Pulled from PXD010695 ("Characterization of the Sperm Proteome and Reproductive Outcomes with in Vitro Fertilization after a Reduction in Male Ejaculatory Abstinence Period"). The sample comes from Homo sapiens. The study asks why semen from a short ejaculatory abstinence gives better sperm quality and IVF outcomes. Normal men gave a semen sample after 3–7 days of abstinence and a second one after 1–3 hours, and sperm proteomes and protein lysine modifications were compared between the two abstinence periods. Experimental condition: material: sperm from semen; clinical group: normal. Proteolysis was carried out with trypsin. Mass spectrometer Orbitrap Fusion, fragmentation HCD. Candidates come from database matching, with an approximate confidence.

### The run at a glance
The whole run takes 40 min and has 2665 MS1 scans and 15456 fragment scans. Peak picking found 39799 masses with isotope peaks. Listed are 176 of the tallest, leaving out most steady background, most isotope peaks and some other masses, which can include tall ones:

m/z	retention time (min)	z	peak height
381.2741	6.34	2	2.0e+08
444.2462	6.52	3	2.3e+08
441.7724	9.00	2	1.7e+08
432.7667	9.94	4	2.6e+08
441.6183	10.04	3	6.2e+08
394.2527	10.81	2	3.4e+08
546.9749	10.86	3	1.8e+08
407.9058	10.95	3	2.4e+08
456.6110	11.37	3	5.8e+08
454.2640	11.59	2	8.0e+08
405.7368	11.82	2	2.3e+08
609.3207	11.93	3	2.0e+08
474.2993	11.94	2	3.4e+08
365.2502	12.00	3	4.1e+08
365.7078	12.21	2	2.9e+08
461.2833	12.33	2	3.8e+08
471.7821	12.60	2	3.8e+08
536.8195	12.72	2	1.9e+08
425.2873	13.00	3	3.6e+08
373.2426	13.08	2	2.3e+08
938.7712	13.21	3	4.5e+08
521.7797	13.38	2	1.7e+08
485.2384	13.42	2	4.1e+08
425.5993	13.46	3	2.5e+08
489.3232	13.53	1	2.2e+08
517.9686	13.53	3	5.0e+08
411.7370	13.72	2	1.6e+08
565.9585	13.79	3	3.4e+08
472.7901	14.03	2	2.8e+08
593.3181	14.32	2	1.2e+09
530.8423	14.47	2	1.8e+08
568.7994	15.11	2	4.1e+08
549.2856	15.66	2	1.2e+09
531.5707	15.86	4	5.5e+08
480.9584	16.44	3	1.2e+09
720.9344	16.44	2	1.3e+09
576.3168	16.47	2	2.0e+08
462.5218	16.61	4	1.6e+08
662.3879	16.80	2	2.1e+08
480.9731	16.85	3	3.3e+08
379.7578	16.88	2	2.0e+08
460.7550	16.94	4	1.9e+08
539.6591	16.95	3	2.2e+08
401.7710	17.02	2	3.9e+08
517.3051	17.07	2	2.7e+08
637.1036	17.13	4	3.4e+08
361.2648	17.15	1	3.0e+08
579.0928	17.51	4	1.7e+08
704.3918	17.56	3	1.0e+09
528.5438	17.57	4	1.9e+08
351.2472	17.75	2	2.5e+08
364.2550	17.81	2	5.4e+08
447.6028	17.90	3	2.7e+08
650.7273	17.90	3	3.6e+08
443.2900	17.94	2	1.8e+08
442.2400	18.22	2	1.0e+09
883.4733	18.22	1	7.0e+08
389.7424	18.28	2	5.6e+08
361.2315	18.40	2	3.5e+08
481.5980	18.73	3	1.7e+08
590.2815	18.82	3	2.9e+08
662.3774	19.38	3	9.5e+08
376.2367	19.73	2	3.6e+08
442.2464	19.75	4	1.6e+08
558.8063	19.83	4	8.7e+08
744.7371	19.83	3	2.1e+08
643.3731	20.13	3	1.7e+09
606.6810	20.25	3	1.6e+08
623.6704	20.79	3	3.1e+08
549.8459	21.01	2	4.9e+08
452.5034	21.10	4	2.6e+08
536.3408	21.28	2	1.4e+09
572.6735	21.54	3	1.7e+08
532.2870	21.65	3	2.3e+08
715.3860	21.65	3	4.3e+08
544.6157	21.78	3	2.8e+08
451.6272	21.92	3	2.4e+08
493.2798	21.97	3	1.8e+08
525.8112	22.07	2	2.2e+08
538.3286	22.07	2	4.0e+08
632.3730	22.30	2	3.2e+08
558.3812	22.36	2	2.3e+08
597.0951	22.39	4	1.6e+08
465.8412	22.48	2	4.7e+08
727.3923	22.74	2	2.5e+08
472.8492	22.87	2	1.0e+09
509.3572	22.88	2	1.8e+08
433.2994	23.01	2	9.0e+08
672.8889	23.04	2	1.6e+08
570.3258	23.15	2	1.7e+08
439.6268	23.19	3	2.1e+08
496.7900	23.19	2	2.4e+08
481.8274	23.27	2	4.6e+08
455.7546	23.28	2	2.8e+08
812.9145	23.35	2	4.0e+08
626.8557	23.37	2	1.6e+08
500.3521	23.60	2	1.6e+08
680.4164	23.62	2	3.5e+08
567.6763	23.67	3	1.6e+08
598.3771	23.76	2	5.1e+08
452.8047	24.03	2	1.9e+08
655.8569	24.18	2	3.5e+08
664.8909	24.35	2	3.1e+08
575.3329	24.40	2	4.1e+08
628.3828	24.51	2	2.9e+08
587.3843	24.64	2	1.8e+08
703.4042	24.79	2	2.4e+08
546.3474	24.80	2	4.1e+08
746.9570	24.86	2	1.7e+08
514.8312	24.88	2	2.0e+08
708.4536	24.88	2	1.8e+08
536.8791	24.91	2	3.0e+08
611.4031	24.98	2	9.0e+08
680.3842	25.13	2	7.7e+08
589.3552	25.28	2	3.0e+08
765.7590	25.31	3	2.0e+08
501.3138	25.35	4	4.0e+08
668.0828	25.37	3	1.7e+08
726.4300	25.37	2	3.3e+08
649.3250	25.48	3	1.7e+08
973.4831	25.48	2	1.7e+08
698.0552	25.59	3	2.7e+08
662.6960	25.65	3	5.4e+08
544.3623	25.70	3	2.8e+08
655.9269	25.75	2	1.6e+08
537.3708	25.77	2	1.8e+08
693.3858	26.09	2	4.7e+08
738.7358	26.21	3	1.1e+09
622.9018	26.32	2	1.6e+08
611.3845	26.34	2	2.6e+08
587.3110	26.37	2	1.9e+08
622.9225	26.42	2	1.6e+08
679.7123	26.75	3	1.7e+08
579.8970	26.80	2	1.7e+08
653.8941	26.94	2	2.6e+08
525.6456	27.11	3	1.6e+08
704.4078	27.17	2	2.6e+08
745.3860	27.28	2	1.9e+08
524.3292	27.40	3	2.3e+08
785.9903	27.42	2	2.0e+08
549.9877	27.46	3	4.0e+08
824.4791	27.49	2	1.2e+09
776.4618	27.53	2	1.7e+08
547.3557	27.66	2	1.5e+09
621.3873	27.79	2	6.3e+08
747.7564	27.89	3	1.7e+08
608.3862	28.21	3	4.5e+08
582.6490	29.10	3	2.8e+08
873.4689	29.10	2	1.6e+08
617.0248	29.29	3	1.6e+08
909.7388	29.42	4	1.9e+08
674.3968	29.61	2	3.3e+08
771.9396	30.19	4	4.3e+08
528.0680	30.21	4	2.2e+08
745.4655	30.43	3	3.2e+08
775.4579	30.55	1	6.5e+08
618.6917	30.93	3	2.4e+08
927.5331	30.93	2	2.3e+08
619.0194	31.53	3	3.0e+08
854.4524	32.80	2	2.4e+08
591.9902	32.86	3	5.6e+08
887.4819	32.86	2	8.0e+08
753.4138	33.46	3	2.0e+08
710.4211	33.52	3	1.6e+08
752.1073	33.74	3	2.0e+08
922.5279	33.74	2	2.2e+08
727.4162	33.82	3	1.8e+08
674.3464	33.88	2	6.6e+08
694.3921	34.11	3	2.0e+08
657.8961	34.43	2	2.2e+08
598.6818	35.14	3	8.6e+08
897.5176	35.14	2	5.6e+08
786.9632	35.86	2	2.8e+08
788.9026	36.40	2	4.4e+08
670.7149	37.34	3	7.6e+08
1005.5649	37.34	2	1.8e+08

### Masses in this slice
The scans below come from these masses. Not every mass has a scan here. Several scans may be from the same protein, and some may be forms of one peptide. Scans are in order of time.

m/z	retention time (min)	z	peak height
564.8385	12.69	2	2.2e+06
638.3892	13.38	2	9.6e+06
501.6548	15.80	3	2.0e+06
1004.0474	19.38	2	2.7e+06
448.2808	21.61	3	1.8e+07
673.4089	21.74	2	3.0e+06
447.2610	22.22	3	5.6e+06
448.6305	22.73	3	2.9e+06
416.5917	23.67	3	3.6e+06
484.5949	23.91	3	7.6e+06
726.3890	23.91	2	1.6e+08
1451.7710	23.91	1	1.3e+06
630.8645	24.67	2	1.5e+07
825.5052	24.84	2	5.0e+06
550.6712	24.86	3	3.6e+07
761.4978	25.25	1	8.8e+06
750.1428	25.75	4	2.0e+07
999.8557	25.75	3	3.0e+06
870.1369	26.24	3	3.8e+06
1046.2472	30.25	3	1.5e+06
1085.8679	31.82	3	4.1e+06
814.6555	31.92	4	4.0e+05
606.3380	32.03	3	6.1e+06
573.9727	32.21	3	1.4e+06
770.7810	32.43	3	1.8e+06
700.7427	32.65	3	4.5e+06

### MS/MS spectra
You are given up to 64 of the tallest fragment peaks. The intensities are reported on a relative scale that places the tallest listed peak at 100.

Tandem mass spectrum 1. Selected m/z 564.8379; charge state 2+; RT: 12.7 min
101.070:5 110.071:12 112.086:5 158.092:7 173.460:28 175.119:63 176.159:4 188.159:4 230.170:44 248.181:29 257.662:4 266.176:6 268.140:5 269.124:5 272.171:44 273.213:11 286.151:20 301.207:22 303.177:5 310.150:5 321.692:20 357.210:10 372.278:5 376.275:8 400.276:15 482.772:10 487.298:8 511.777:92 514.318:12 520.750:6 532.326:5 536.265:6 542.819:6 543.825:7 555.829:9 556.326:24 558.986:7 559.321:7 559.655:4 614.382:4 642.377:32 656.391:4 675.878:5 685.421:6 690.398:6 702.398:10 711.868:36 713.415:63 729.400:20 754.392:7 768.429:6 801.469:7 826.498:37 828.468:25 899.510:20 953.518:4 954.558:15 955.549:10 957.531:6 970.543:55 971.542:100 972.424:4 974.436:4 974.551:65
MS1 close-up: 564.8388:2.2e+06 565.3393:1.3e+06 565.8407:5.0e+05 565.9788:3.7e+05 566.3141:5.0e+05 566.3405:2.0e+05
Identified fragments:
ion	m/z
y1+ +R	175.119
y2+ +Q	303.177
y4+ +AI	487.298
y6+ +NQ	729.400
y7+ +V	828.468
b1+ +[TMT6plex]-A	301.207
b2+ +V	400.276
b3+ +N	514.318
b4+ +Q	642.377
b5+ +A	713.415
b6+ +I	826.498
b7+ +Q	954.558
y1-NH3+	158.092
y2-NH3+	286.151
a1+	273.213
a2+	372.278
a4+	614.382
a5+	685.421
p-H2O++	555.829
p-NH3++	556.326
Imm-Q	101.070
Imm-R-NH3	112.086
intact tag	230.170
Best match: [TMT6plex]-AVNQAIQR
Probability: 0.99
Not ruled out: none found

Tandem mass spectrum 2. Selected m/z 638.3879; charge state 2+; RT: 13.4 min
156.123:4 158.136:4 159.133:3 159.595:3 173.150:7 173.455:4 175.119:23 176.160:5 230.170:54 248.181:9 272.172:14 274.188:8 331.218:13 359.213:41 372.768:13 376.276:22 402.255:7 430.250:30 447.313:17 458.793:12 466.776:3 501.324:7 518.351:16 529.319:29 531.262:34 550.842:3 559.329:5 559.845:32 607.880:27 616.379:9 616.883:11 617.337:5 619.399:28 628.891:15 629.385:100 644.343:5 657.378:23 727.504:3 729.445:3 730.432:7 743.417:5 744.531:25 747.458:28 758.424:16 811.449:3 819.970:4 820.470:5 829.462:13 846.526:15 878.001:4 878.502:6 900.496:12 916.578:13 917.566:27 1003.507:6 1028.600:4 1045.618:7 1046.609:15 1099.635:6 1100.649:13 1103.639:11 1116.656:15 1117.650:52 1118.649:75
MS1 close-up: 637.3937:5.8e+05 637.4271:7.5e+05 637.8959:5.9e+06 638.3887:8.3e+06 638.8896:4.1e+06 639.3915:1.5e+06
Identified fragments:
ion	m/z
y1+ +K[TMT6plex]	376.276
y2+ +A	447.313
y3+ +A	518.351
y4+ +T	619.399
y5+ +Q	747.458
y6+ +V	846.526
y7+ +A	917.566
b1+ +[TMT6plex]-E	359.213
b2+ +A	430.250
b3+ +V	529.319
b4+ +Q	657.378
b5+ +T	758.424
b6+ +A	829.462
b7+ +A	900.496
y5-H2O+	729.445
y5-NH3+	730.432
b6-H2O+	811.449
a1+	331.218
a2+	402.255
a3+	501.324
p-H2O++	629.385
intact tag	230.170
Best match: [TMT6plex]-EAVQTAAK[TMT6plex]
Probability: 0.99
Not ruled out: none found
Probable second peptide in the scan: [TMT6plex]-EGDIVK[TMT6plex]R/2 at m/z 637.90, with y1+ 175.119, b3+ 531.262, b4+ 644.343, b5+ 743.417, y4+ 744.531, y6+ 916.578

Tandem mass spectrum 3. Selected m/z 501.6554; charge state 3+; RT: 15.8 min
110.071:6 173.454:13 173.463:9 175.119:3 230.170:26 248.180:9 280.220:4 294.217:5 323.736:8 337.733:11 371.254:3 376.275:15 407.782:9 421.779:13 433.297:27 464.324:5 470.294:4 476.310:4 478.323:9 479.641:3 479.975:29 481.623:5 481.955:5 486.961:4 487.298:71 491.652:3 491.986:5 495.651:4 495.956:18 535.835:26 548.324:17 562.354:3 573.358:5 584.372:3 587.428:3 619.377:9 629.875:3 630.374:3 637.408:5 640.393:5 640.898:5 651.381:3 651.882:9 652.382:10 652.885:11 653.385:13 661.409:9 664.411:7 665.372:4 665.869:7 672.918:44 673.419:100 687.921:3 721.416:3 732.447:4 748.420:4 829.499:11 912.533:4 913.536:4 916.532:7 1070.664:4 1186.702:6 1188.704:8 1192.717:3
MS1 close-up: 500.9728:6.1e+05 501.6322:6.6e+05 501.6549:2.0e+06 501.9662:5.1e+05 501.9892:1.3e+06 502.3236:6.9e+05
Identified fragments:
ion	m/z
y1+ +K[TMT6plex]	376.275
y2+ +G	433.297
y3+ +D	548.324
y4+ +L	661.409
y5+ +A	732.447
y6+ +P	829.499
y7+ +S	916.532
b1+ +[TMT6plex]-K[TMT6plex]	587.428
b1++	294.217
b2++ +S	337.733
b4++ +PA	421.779
b5++ +L	478.323
b6+ +D	1070.664
b6++	535.835
p-H2O+++	495.651
intact tag	230.170
Best match: [TMT6plex]-K[TMT6plex]SPALDGK[TMT6plex]
Probability: 0.99
Not ruled out: none found

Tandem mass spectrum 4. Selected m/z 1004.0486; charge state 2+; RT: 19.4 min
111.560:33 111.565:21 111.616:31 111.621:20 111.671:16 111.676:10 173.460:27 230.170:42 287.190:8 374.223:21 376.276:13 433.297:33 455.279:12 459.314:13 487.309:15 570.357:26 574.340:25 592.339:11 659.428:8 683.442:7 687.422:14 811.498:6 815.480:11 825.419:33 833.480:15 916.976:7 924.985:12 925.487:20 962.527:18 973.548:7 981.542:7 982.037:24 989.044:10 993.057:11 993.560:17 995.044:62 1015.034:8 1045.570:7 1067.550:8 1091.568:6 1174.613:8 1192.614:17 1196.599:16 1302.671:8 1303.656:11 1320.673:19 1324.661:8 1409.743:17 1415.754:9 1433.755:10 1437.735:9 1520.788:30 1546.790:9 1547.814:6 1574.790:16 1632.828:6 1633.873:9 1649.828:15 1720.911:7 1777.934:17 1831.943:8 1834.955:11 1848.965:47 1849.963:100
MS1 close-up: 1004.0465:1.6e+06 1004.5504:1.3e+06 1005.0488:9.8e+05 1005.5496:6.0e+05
Identified fragments: nothing assigned
Best match: unknown

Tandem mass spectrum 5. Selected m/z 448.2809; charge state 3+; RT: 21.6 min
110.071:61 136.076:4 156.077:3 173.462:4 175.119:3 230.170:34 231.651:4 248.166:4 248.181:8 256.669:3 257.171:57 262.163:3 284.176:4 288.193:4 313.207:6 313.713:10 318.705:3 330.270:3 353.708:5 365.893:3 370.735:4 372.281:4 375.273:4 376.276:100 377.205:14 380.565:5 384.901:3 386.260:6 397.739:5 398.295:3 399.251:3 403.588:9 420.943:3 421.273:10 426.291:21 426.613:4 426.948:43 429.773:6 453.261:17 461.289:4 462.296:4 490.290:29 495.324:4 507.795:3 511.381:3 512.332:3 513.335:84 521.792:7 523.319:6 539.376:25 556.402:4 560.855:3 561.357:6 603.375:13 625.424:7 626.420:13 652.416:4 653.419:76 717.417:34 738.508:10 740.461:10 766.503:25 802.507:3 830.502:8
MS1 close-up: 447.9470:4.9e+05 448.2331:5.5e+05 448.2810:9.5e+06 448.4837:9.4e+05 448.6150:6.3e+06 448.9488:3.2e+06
Identified fragments:
ion	m/z
y1+ +K[TMT6plex]	376.276
y2+ +H	513.335
y2++	257.171
y3+ +L	626.420
y3++	313.713
y4+ +N	740.461
y4++	370.735
b1+ +[TMT6plex]-M[Oxidation]	377.205
b2+ +L	490.290
b3+ +L	603.375
b4+ +N	717.417
b5+ +L	830.502
y2-H2O+	495.324
b2-CH4SO+	426.291
b3-CH4SO+	539.376
b4-CH4SO+	653.419
b5-CH4SO+	766.503
a2+	462.296
a5+	802.507
p-CH4SO+++	426.948
Imm-H	110.071
intact tag	230.170
Best match: [TMT6plex]-M[Oxidation]LLNLHK[TMT6plex]
Probability: 0.99
Not ruled out: none found

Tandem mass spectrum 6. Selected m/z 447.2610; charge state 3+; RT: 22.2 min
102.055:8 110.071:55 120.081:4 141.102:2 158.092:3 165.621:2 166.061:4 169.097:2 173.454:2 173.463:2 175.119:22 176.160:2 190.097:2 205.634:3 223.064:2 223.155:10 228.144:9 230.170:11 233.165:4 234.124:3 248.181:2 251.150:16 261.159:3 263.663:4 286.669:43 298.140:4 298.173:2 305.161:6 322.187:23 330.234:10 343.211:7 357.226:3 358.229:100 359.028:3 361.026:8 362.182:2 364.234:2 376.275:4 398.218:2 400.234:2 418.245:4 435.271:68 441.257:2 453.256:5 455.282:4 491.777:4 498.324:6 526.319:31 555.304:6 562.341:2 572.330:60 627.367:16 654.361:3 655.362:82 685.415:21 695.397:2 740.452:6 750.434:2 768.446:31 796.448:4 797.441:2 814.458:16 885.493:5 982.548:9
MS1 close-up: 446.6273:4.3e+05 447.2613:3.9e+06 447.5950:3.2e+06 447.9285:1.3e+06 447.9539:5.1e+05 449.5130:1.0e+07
Identified fragments:
ion	m/z
y1+ +R	175.119
y2+ +F	322.187
y3+ +L	435.271
y4+ +H	572.330
y4++	286.669
y5+ +L	685.415
y5++	343.211
y6+ +E	814.458
y7+ +A	885.493
y8+ +P	982.548
y8++	491.777
b1+ +[TMT6plex]-Q	358.229
b2+ +P	455.282
b3+ +A	526.319
b4+ +E	655.362
b5+ +L	768.446
b6++ +H	453.256
y1-NH3+	158.092
y2-NH3+	305.161
y3-NH3+	418.245
y4-NH3+	555.304
y6-H2O+	796.448
b5-H2O+	750.434
a1+	330.234
a3+	498.324
a4+	627.367
a5+	740.452
p-H2O+++	441.257
int(PA-CO)	141.102
int(PA)	169.097
int(LH-CO)	223.155
int(LF-CO)	233.165
int(LH)	251.150
int(LF)	261.159
int(PAE)	298.140
int(LHL)	364.234
int(HLF)	398.218
Imm-E	102.055
Imm-H	110.071
Imm-F	120.081
intact tag	230.170
Best match: [TMT6plex]-QPAELHLFR
Probability: 0.99
Not ruled out: none found

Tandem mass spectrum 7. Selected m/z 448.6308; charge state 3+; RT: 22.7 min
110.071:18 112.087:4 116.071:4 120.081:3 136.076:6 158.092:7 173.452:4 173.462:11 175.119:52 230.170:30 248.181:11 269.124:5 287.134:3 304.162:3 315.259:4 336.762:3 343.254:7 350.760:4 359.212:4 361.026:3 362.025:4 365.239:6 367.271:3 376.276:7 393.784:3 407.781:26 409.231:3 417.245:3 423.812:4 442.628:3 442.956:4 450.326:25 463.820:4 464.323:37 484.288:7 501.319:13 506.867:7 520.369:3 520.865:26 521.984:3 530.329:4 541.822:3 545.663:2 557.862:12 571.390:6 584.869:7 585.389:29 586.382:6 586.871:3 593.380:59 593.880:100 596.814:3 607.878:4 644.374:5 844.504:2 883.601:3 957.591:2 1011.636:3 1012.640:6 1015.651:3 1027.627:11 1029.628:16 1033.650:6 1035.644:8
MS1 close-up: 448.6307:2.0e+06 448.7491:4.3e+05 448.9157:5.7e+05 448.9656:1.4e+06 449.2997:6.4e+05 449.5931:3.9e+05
Identified fragments:
ion	m/z
y1+ +R	175.119
y2+ +E	304.162
y3+ +L	417.245
y4+ +L	530.329
y5+ +N	644.374
y6++ +K[TMT6plex]	501.319
b1+ +[TMT6plex]-I	343.254
b2++ +K[TMT6plex]	350.760
b3++ +N	407.781
b4++ +L	464.323
b5++ +L	520.865
b6++ +E	585.389
y1-NH3+	158.092
y2-NH3+	287.134
a1+	315.259
p-H2O+++	442.628
p-NH3+++	442.956
Imm-R-NH3	112.087
intact tag	230.170
Best match: [TMT6plex]-IK[TMT6plex]NLLER
Probability: 0.98
Not ruled out: none found

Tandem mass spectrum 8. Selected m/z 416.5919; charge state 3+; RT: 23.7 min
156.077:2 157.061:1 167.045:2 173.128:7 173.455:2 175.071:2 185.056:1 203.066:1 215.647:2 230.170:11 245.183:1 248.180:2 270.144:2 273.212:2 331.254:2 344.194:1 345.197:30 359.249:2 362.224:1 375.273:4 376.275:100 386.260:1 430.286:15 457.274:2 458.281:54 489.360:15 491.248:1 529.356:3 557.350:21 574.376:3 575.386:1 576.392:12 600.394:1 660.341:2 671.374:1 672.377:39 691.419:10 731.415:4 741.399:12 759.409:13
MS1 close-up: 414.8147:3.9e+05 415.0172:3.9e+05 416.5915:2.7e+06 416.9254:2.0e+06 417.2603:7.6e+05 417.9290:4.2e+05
Identified fragments:
ion	m/z
y1+ +K[TMT6plex]	376.275
y2+ +I	489.360
y2++	245.183
y3+ +S	576.392
y4+ +D	691.419
b1+ +[TMT6plex]-D	345.197
b2+ +I	458.281
b3+ +V	557.350
b4+ +D	672.377
b5+ +S	759.409
y1-NH3+	359.249
b5-H2O+	741.399
a2+	430.286
a3+	529.356
a5+	731.415
int(DS-CO)	175.071
int(DS-H2O)	185.056
int(DS)	203.066
intact tag	230.170
Best match: [TMT6plex]-DIVDSIK[TMT6plex]
Probability: 0.50
Not ruled out: [TMT6plex]-DLVDSLK[TMT6plex] 0.50
The I/L forms fit the peaks equally well.

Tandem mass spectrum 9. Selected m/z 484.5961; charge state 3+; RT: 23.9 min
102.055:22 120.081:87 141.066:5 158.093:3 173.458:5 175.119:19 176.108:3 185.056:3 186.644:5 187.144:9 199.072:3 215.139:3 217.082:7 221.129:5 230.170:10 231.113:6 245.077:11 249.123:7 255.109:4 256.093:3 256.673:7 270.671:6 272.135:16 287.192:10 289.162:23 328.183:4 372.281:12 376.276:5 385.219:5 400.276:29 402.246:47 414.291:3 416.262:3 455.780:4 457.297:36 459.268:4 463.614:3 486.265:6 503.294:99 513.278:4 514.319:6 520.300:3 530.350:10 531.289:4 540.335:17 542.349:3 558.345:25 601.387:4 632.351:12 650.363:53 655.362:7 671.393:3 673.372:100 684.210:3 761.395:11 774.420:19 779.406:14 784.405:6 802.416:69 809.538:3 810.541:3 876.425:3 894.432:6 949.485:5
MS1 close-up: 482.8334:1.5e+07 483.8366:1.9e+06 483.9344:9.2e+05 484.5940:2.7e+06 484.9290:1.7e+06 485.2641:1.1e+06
Identified fragments:
ion	m/z
y1+ +R	175.119
y2+ +N	289.162
y3+ +L	402.246
y4+ +T	503.294
y5+ +F	650.363
y6+ +E	779.406
y7+ +D	894.432
b1+ +[TMT6plex]-G	287.192
b2+ +I	400.276
b3+ +G	457.297
b4+ +T	558.345
b5+ +D	673.372
b6+ +E	802.416
b7+ +F	949.485
y1-NH3+	158.093
y2-NH3+	272.135
y3-NH3+	385.219
y4-NH3+	486.265
y5-H2O+	632.351
y6-H2O+	761.395
y7-H2O+	876.425
b4-H2O+	540.335
b5-H2O+	655.362
b6-H2O+	784.405
a2+	372.281
a4+	530.350
a6+	774.420
int(TL-CO)	187.144
int(TD-H2O)	199.072
int(TL)	215.139
int(TD)	217.082
int(FT-CO)	221.129
int(FT-H2O)	231.113
int(DE)	245.077
int(FT)	249.123
Imm-E	102.055
Imm-F	120.081
intact tag	230.170
Best match: [TMT6plex]-GIGTDEFTLNR
Probability: 0.99
Not ruled out: none found

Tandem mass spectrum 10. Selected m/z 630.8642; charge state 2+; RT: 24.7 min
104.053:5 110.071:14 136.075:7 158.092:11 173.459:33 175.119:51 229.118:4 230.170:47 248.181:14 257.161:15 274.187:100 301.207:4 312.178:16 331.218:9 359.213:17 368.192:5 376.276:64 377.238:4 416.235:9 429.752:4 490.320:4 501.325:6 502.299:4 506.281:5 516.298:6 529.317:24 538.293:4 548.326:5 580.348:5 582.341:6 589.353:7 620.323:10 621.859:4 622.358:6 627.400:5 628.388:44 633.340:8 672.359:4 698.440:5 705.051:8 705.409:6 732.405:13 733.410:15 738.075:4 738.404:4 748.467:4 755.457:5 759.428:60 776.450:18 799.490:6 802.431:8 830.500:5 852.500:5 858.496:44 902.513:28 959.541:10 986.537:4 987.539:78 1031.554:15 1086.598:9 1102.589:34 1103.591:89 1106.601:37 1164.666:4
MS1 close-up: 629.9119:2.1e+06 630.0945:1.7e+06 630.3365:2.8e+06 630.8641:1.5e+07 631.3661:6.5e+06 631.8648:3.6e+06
Identified fragments:
ion	m/z
y1+ +R	175.119
y2+ +V	274.187
y4+ +VE	502.299
y5+ +M	633.340
y6+ +V	732.405
y8+ +GL	902.513
b1+ +[TMT6plex]-E	359.213
b2+ +G	416.235
b3+ +L	529.317
b4+ +V	628.388
b5+ +M	759.428
b6+ +V	858.496
b7+ +E	987.539
b8+ +V	1086.598
y1-NH3+	158.092
y2-NH3+	257.161
a1+	331.218
a3+	501.325
a6+	830.500
a7+	959.541
p-H2O++	621.859
int(VE)	229.118
Imm-M	104.053
intact tag	230.170
p-H2O++ 13C	622.358
Best match: [TMT6plex]-EGLVMVEVR
Probability: 0.99
Not ruled out: none found

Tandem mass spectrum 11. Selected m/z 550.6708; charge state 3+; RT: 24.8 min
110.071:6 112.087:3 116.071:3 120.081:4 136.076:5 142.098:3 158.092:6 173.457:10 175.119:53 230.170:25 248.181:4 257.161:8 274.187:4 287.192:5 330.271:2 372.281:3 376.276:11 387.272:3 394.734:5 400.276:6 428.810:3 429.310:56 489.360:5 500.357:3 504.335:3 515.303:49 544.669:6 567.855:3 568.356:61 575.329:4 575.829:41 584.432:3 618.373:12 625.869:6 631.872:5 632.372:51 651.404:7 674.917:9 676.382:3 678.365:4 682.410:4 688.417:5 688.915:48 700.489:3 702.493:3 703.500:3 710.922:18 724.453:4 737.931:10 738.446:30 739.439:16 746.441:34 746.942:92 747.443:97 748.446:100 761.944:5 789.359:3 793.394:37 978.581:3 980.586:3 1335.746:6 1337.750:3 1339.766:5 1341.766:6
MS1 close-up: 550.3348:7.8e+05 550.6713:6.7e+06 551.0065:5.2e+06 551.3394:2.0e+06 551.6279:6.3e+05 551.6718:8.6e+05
Identified fragments:
ion	m/z
y1+ +R	175.119
y2+ +V	274.187
y3+ +I	387.272
y4+ +L	500.357
y5++ +K[TMT6plex]	429.310
y7++ +YD	568.356
y8++ +D	625.869
y9++ +I	682.410
b1+ +[TMT6plex]-G	287.192
b2+ +I	400.276
b3+ +D	515.303
b4+ +Y	678.365
b5+ +D	793.394
b6++ +K[TMT6plex]	575.829
b7++ +L	632.372
b8++ +I	688.915
b9++ +V	738.446
y1-NH3+	158.092
y2-NH3+	257.161
a2+	372.281
p-H2O+++	544.669
int(K[TMT6plex]LI)	584.432
Imm-R-NH3	112.087
Imm-Y	136.076
intact tag	230.170
Best match: [TMT6plex]-GIDYDK[TMT6plex]LIVR
Probability: 0.99
Not ruled out: none found

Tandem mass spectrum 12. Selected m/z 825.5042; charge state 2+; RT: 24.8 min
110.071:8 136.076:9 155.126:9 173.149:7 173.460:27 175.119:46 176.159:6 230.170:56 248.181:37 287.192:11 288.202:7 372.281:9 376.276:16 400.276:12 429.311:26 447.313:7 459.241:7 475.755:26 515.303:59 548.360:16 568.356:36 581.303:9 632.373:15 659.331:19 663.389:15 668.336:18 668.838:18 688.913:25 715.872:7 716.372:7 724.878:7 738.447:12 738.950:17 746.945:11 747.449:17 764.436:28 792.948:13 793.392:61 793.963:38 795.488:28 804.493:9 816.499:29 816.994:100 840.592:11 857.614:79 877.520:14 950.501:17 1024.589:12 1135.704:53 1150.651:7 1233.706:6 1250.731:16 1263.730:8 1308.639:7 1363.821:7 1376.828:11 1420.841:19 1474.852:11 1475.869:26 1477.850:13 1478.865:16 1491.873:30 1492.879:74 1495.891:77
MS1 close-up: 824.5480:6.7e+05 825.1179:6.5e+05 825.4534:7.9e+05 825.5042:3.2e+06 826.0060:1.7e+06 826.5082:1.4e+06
The same neutral mass as scan 11, in a different charge state and at about the same time. Shared peaks include scan 11's b3+, b5+, b7++, b8++, b9++, y1+, y5++ and y7++.
Identified fragments:
ion	m/z
y1+ +R	175.119
y5+	857.614
y5++	429.311
y7+ +YD	1135.704
y7++	568.356
y8+ +D	1250.731
y9+ +I	1363.821
b1+ +[TMT6plex]-G	287.192
b2+ +I	400.276
b3+ +D	515.303
b5+ +YD	793.392
b6+ +K[TMT6plex]	1150.651
b7+ +L	1263.730
b7++	632.373
b8+ +I	1376.828
b8++	688.913
b9++ +V	738.447
y5-NH3+	840.592
y8-NH3+	1233.706
a2+	372.281
p-H2O++	816.499
p-NH3++	816.994
Imm-Y	136.076
intact tag	230.170
b9++ 13C	738.950
Best match: [TMT6plex]-GIDYDK[TMT6plex]LIVR
Probability: 0.99
Not ruled out: none found

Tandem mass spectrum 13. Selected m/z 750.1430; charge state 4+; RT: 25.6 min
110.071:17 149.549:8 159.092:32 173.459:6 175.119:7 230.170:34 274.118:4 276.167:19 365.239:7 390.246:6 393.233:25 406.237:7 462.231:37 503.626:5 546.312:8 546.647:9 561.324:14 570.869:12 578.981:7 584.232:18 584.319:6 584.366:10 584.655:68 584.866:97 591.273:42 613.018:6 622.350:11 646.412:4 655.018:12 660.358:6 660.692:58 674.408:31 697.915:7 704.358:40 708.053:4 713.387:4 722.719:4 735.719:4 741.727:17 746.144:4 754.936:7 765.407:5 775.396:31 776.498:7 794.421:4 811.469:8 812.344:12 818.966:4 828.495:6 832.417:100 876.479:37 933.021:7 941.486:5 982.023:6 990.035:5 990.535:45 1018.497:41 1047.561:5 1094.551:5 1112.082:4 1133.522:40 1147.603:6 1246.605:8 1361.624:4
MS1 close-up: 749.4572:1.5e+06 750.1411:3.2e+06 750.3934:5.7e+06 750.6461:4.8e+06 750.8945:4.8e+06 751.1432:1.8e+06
Identified fragments:
ion	m/z
y1+ +R	175.119
y2+ +T	276.167
y4+ +GE	462.231
y5+ +E	591.273
y6+ +L	704.358
y7+ +A	775.396
y8+ +G	832.417
y9+ +W	1018.497
y10+ +D	1133.522
y11+ +I	1246.605
y12+ +D	1361.624
b1+ +[TMT6plex]-Y	393.233
b3+ +PA	561.324
b4+ +L	674.408
b5+ +H	811.469
b5++	406.237
b6++ +K[TMT6plex]	584.866
b6+++	390.246
b8++ +PE	697.915
b9++ +N	754.936
b9+++	503.626
b10++ +Q	818.966
b10+++	546.312
b11++ +D	876.479
b11+++	584.655
b12++ +I	933.021
b12+++	622.350
b13++ +D	990.535
b13+++	660.692
b14+++ +W	722.719
b15++ +G	1112.082
b15+++	741.727
b16++ +A	1147.603
b16+++	765.407
b13-NH3++	982.023
a1+	365.239
a4+	646.412
int(PENQD)	584.232
int(PALHK[TMT6plex])	776.498
Imm-H	110.071
Imm-W	159.092
intact tag	230.170
b10+++ 13C	546.647
Best match: [TMT6plex]-YPALHK[TMT6plex]PENQDIDWGALEGETR
Probability: 0.99
Not ruled out: none found

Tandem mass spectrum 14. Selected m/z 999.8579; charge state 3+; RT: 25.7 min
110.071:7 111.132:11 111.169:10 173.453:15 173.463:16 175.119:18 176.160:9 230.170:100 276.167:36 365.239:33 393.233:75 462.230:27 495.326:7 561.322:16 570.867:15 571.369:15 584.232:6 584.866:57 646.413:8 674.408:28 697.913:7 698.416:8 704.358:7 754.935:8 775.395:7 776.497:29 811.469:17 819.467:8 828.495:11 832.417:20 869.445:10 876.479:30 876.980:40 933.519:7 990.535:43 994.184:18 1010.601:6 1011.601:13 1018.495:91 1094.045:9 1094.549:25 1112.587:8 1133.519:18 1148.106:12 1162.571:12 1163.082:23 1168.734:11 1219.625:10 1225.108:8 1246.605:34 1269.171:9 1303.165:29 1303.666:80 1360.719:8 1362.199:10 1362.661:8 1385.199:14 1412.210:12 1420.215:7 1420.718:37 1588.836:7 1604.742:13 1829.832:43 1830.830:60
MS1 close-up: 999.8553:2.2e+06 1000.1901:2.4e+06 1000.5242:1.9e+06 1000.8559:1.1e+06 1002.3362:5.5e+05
The same neutral mass as scan 13, in a different charge state and at about the same time. Shared peaks include that scan's y2+, y4+, y6+, y7+, y8+, y9+, y10+ and y11+.
Identified fragments:
ion	m/z
y1+ +R	175.119
y2+ +T	276.167
y4+ +GE	462.230
y6+ +LE	704.358
y7+ +A	775.395
y8+ +G	832.417
y9+ +W	1018.495
y10+ +D	1133.519
y11+ +I	1246.605
y16+	1829.832
y17++ +K[TMT6plex]	1094.045
y18++ +H	1162.571
y21++ +PAL	1303.165
b1+ +[TMT6plex]-Y	393.233
b3+ +PA	561.322
b4+ +L	674.408
b5+ +H	811.469
b6+ +K[TMT6plex]	1168.734
b6++	584.866
b8++ +PE	697.913
b9++ +N	754.935
b11++ +QD	876.479
b13++ +ID	990.535
b21++	1412.210
a1+	365.239
a4+	646.413
p-NH3+++	994.184
int(HK[TMT6plex])	495.326
int(PENQD)	584.232
int(PALHK[TMT6plex])	776.497
Imm-H	110.071
intact tag	230.170
b8++ 13C	698.416
b11++ 13C	876.980
y18++ 13C	1163.082
y21++ 13C	1303.666
y16+ 13C	1830.830
Best match: [TMT6plex]-YPALHK[TMT6plex]PENQDIDWGALEGETR
Probability: 0.99
Not ruled out: none found

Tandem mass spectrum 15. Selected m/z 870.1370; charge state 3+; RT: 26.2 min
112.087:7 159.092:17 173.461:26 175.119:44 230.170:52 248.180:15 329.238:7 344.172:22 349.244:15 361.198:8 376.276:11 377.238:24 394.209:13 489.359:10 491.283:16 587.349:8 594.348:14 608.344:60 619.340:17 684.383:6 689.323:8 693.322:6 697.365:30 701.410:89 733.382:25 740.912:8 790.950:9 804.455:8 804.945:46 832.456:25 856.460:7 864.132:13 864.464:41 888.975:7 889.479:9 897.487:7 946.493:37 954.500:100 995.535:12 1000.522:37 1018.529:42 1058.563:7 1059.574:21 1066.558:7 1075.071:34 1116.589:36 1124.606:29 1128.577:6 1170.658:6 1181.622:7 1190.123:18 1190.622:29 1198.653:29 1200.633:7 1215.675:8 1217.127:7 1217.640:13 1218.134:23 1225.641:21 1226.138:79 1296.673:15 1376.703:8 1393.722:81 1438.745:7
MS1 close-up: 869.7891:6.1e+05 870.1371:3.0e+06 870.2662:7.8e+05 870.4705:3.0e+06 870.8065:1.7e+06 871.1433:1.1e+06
Identified fragments:
ion	m/z
y1+ +R	175.119
y2+ +W	361.198
y5+ +QLV	701.410
y8+ +PSD	1000.522
y9+ +Q	1128.577
y11+ +PA	1296.673
y12+ +P	1393.722
y12++	697.365
y15++ +NLR	888.975
y17++ +NV	995.535
y19++ +NQ	1116.589
b1+ +[TMT6plex]-F	377.238
b2+ +N	491.283
b3+ +Q	619.340
b4+ +N	733.382
b5+ +V	832.456
b6+ +N	946.493
b7+ +L	1059.574
b8+ +R	1215.675
b8++	608.344
b11++ +PPA	740.912
b12++ +Q	804.945
b15++ +PSD	954.500
b16++ +Q	1018.529
b17++ +L	1075.071
b18++ +V	1124.606
b19++ +W	1217.640
y2-NH3+	344.172
y5-NH3+	684.383
y12-NH3+	1376.703
b8-NH3+	1198.653
b17-NH3++	1066.558
a1+	349.244
a5+	804.455
p-H2O+++	864.132
p-NH3+++	864.464
int(PPAQ)	394.209
Imm-R-NH3	112.087
Imm-W	159.092
intact tag	230.170
y15++ 13C	889.479
b19++ 13C	1218.134
Best match: [TMT6plex]-FNQNVNLRPPAQPSDQLVWR
Probability: 0.99
Not ruled out: none found

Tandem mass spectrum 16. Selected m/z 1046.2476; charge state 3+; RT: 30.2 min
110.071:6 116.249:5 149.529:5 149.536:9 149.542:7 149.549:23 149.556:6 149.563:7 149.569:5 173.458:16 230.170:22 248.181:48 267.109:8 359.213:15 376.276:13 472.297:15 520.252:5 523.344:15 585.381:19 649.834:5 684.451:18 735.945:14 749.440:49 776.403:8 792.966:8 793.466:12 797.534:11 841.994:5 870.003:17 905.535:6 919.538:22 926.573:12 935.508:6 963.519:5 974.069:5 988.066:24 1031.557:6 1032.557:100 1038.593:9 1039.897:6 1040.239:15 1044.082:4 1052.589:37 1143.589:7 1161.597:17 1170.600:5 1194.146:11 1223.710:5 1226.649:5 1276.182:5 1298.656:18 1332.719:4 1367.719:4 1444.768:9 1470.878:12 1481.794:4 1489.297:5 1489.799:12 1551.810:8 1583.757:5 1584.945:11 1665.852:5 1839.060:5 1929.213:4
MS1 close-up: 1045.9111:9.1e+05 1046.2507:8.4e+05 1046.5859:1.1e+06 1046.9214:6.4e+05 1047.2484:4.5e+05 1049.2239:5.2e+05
Identified fragments: nothing assigned
Best match: not identified

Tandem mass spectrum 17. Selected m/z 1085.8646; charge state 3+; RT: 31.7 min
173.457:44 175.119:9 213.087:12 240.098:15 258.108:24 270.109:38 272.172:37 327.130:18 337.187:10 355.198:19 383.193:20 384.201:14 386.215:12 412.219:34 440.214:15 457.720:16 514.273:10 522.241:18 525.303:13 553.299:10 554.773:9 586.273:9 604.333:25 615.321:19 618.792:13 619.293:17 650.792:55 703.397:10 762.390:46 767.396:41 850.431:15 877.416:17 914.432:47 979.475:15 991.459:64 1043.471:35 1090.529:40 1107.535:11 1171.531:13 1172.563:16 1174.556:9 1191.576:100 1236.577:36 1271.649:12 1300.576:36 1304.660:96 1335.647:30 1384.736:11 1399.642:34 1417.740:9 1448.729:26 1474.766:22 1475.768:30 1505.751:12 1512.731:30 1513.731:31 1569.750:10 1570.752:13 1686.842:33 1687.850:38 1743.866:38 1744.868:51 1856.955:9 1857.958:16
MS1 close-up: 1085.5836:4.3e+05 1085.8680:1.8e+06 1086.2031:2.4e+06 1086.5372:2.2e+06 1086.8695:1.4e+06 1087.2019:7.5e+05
Identified fragments:
ion	m/z
y1+ +R	175.119
y2+ +P	272.172
y3+ +N	386.215
y4+ +Q	514.273
y5+ +T	615.321
y6+ +F	762.390
y7+ +D	877.416
y8+ +N	991.459
y9+ +V	1090.529
y10+ +T	1191.576
y11+ +I	1304.660
y12+ +I	1417.740
y13+ +G	1474.766
y15+ +PD	1686.842
y16+ +G	1743.866
y17+ +I	1856.955
b3+ +[TMT6plex]-M[Oxidation]LN	604.333
b4+ +Y	767.396
b5+ +M[Oxidation]	914.432
b6+ +E	1043.471
b7+ +Q	1171.531
b8+ +E	1300.576
b9+ +V	1399.642
b10+ +I	1512.731
b11+ +G	1569.750
y10-NH3+	1174.556
b4-CH4SO+	703.397
b5-CH4SO+	850.431
b6-CH4SO+	979.475
b7-CH4SO+	1107.535
b8-CH4SO+	1236.577
b9-CH4SO+	1335.647
b10-CH4SO+	1448.729
b11-CH4SO+	1505.751
int(PD)	213.087
int(EQ-H2O)	240.098
int(EQ)	258.108
int(GPD)	270.109
int(GPDG)	327.130
int(IGPD)	383.193
y13+ 13C	1475.768
b10+ 13C	1513.731
b11+ 13C	1570.752
y15+ 13C	1687.850
y16+ 13C	1744.868
y17+ 13C	1857.958
Best match: [TMT6plex]-M[Oxidation]LNYM[Oxidation]EQEVIGPDGIITVNDFTQNPR
Probability: 0.99
Not ruled out: none found

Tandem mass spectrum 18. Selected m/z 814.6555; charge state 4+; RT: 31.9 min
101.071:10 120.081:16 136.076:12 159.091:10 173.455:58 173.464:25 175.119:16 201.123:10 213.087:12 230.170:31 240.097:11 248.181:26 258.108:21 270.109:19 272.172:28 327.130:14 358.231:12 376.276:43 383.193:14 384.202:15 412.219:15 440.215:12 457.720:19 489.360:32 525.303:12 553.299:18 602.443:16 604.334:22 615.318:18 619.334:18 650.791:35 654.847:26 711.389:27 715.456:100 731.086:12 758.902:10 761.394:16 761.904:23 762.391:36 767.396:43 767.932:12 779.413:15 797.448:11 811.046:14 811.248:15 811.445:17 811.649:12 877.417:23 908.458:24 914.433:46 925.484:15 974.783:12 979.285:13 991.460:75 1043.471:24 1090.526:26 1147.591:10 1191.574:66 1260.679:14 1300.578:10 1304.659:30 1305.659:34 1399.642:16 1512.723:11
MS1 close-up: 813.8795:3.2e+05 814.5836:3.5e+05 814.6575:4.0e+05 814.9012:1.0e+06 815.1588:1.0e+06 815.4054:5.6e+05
The same neutral mass as scan 17, at another charge and at about the same time. The peaks in common include scan 17's y2+, y5+, y6+, y7+, y8+, y9+, y10+ and y11+.
Identified fragments:
ion	m/z
y1+ +R	175.119
y2+ +P	272.172
y5+ +TQN	615.318
y6+ +F	762.391
y7+ +D	877.417
y8+ +N	991.460
y9+ +V	1090.526
y10+ +T	1191.574
y11+ +I	1304.659
b3+ +[TMT6plex]-M[Oxidation]LN	604.334
b4+ +Y	767.396
b5+ +M[Oxidation]	914.433
b6+ +E	1043.471
b8+ +QE	1300.578
b9+ +V	1399.642
b10+ +I	1512.723
int(GPD)	270.109
int(GPDG)	327.130
int(IGPD)	383.193
Imm-Q	101.071
Imm-F	120.081
Imm-Y	136.076
intact tag	230.170
y11+ 13C	1305.659
Best match: [TMT6plex]-M[Oxidation]LNYM[Oxidation]EQEVIGPDGIITVNDFTQNPR
Probability: 0.99
Not ruled out: none found

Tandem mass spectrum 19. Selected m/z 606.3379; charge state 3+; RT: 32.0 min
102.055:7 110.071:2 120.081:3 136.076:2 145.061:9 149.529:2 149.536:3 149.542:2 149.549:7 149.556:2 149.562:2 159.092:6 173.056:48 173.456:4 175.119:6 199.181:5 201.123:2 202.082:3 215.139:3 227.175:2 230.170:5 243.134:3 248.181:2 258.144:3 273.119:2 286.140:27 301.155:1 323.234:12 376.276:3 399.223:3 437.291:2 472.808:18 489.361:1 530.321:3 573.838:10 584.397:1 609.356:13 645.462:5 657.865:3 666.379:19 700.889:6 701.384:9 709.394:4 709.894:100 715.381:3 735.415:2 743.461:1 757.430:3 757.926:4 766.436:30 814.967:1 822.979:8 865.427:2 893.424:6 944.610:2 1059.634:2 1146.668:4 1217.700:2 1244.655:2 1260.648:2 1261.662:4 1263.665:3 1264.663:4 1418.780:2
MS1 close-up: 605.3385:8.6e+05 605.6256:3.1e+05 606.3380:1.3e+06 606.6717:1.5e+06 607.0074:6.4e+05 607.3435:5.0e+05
Identified fragments: nothing assigned
Best match: unknown

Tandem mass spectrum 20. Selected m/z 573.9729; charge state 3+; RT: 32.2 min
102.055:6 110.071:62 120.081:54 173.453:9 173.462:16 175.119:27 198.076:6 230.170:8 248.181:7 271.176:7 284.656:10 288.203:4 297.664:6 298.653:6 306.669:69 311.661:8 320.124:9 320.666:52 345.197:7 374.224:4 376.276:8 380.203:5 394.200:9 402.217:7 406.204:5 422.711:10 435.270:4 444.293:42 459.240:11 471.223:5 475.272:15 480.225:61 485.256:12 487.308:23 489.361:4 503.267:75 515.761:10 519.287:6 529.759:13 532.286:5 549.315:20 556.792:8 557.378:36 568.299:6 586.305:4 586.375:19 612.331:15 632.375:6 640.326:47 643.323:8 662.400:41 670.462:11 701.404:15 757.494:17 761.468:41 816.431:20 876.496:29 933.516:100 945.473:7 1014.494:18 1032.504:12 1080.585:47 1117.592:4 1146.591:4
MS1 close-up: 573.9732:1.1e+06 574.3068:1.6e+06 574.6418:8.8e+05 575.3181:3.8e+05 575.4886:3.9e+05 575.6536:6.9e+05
Identified fragments:
ion	m/z
y1+ +R	175.119
y2+ +L	288.203
y3+ +F	435.270
y4+ +N	549.315
y5+ +L	662.400
y6+ +V	761.468
y7+ +D	876.496
y8+ +G	933.516
y9+ +F	1080.585
y12+++ +GTH	459.240
b1+ +[TMT6plex]-D	345.197
b2+ +G	402.217
b3+ +T	503.267
b4+ +H	640.326
b4++	320.666
b5++ +F	394.200
b6++ +G	422.711
b7++ +D	480.225
b8++ +V	529.759
b9++ +L	586.305
b10++ +N	643.323
y2-NH3+	271.176
y4-NH3+	532.286
b3-H2O+	485.256
b4-H2O++	311.661
b7-H2O++	471.223
a2+	374.224
a3+	475.272
a4+	612.331
p-NH3+++	568.299
int(FGD)	320.124
Imm-H	110.071
Imm-F	120.081
intact tag	230.170
Best match: [TMT6plex]-DGTHFGDVLNFLR
Probability: 0.99
Not ruled out: none found

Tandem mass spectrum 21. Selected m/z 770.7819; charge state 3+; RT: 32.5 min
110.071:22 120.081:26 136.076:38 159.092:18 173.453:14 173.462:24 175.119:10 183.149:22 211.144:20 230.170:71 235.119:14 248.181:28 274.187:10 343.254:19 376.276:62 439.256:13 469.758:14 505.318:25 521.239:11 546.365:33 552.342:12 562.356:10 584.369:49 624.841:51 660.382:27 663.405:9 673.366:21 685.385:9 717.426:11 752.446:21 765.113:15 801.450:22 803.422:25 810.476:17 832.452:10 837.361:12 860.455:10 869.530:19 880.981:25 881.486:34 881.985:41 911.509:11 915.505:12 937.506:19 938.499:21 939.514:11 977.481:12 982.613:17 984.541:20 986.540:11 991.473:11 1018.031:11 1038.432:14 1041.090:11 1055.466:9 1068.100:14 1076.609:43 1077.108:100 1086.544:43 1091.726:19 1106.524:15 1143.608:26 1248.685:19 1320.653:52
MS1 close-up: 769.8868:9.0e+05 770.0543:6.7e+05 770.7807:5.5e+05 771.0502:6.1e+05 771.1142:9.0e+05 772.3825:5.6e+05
Identified fragments:
ion	m/z
y1+ +K[TMT6plex]	376.276
y2+ +W	562.356
y3+ +T	663.405
y4+ +F	810.476
y5++ +K[TMT6plex]	584.369
y12++	984.541
b1+ +[TMT6plex]-I	343.254
b4+ +ENS	673.366
b6+ +EL	915.505
b8+ +LD	1143.608
y11-NH3++	911.509
p-NH3+++	765.113
Imm-F	120.081
Imm-W	159.092
intact tag	230.170
Best match: [TMT6plex]-IENSELLDK[TMT6plex]FTWK[TMT6plex]
Probability: 0.99
Not ruled out: none found

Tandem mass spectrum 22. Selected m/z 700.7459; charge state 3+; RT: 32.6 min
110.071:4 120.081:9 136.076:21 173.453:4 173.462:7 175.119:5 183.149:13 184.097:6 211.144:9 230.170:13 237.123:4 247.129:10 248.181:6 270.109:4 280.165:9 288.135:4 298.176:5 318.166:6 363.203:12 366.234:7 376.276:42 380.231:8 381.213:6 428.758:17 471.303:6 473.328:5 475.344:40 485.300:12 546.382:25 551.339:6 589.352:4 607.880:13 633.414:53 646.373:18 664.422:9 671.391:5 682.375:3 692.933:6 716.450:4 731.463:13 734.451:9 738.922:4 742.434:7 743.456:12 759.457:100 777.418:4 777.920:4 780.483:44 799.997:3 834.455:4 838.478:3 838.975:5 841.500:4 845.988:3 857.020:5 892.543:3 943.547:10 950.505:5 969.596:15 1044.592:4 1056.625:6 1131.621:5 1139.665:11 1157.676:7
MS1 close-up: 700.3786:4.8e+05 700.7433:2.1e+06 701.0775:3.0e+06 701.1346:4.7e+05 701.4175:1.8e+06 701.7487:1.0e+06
Identified fragments: nothing assigned
Best match: no peptide assigned

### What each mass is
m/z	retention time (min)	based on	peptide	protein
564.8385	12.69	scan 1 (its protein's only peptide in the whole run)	[TMT6plex]-AVNQAIQR	BBS2 (rests on one peptide)
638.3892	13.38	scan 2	[TMT6plex]-EAVQTAAK[TMT6plex]	DNPEP
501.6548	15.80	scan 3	[TMT6plex]-K[TMT6plex]SPALDGK[TMT6plex]	PPIP5K2 (or a close relative)
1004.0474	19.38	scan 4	unlabelled	-
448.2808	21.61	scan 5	[TMT6plex]-M[Oxidation]LLNLHK[TMT6plex]	PSMD14
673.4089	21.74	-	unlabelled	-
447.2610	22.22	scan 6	[TMT6plex]-QPAELHLFR	PLA2G6
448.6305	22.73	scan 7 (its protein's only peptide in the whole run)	[TMT6plex]-IK[TMT6plex]NLLER	TAOK3 (or a close relative) (rests on one peptide)
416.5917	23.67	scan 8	[TMT6plex]-DIVDSIK[TMT6plex] (I or L uncertain)	ANXA3 (or a close relative)
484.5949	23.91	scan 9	[TMT6plex]-GIGTDEFTLNR	ANXA3
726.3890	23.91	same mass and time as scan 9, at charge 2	[TMT6plex]-GIGTDEFTLNR	ANXA3
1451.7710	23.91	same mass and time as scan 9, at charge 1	[TMT6plex]-GIGTDEFTLNR	ANXA3
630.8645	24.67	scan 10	[TMT6plex]-EGLVMVEVR	SND1
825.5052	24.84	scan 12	[TMT6plex]-GIDYDK[TMT6plex]LIVR	WARS1
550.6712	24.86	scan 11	[TMT6plex]-GIDYDK[TMT6plex]LIVR	WARS1
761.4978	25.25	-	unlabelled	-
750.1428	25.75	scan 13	[TMT6plex]-YPALHK[TMT6plex]PENQDIDWGALEGETR	LCP1
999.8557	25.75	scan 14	[TMT6plex]-YPALHK[TMT6plex]PENQDIDWGALEGETR	LCP1
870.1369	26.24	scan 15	[TMT6plex]-FNQNVNLRPPAQPSDQLVWR	PLA2G6
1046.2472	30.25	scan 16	unlabelled	-
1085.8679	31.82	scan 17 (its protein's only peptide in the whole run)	[TMT6plex]-M[Oxidation]LNYM[Oxidation]EQEVIGPDGIITVNDFTQNPR	ROPN1 (rests on one peptide)
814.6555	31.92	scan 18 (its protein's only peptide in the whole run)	[TMT6plex]-M[Oxidation]LNYM[Oxidation]EQEVIGPDGIITVNDFTQNPR	ROPN1 (rests on one peptide)
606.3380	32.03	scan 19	unlabelled	-
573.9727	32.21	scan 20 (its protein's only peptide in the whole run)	[TMT6plex]-DGTHFGDVLNFLR	KCTD7 (rests on one peptide)
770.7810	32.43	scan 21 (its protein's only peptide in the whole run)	[TMT6plex]-IENSELLDK[TMT6plex]FTWK[TMT6plex]	ZC3HAV1 (rests on one peptide)
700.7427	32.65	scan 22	unlabelled	-

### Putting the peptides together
- Scans 6 and 15: 2 peptides of 85/88 kDa calcium-independent phospholipase A2 (PLA2G6, O60733). These scans cover residues 592-600 and 613-632 of its 806 residues.
- Scans 8 and 9: 2 peptides of Annexin A3 (ANXA3, P12429). These scans cover residues 223-229 and 264-274 of its 323 residues. 1 of the peptides could also come from a close relative.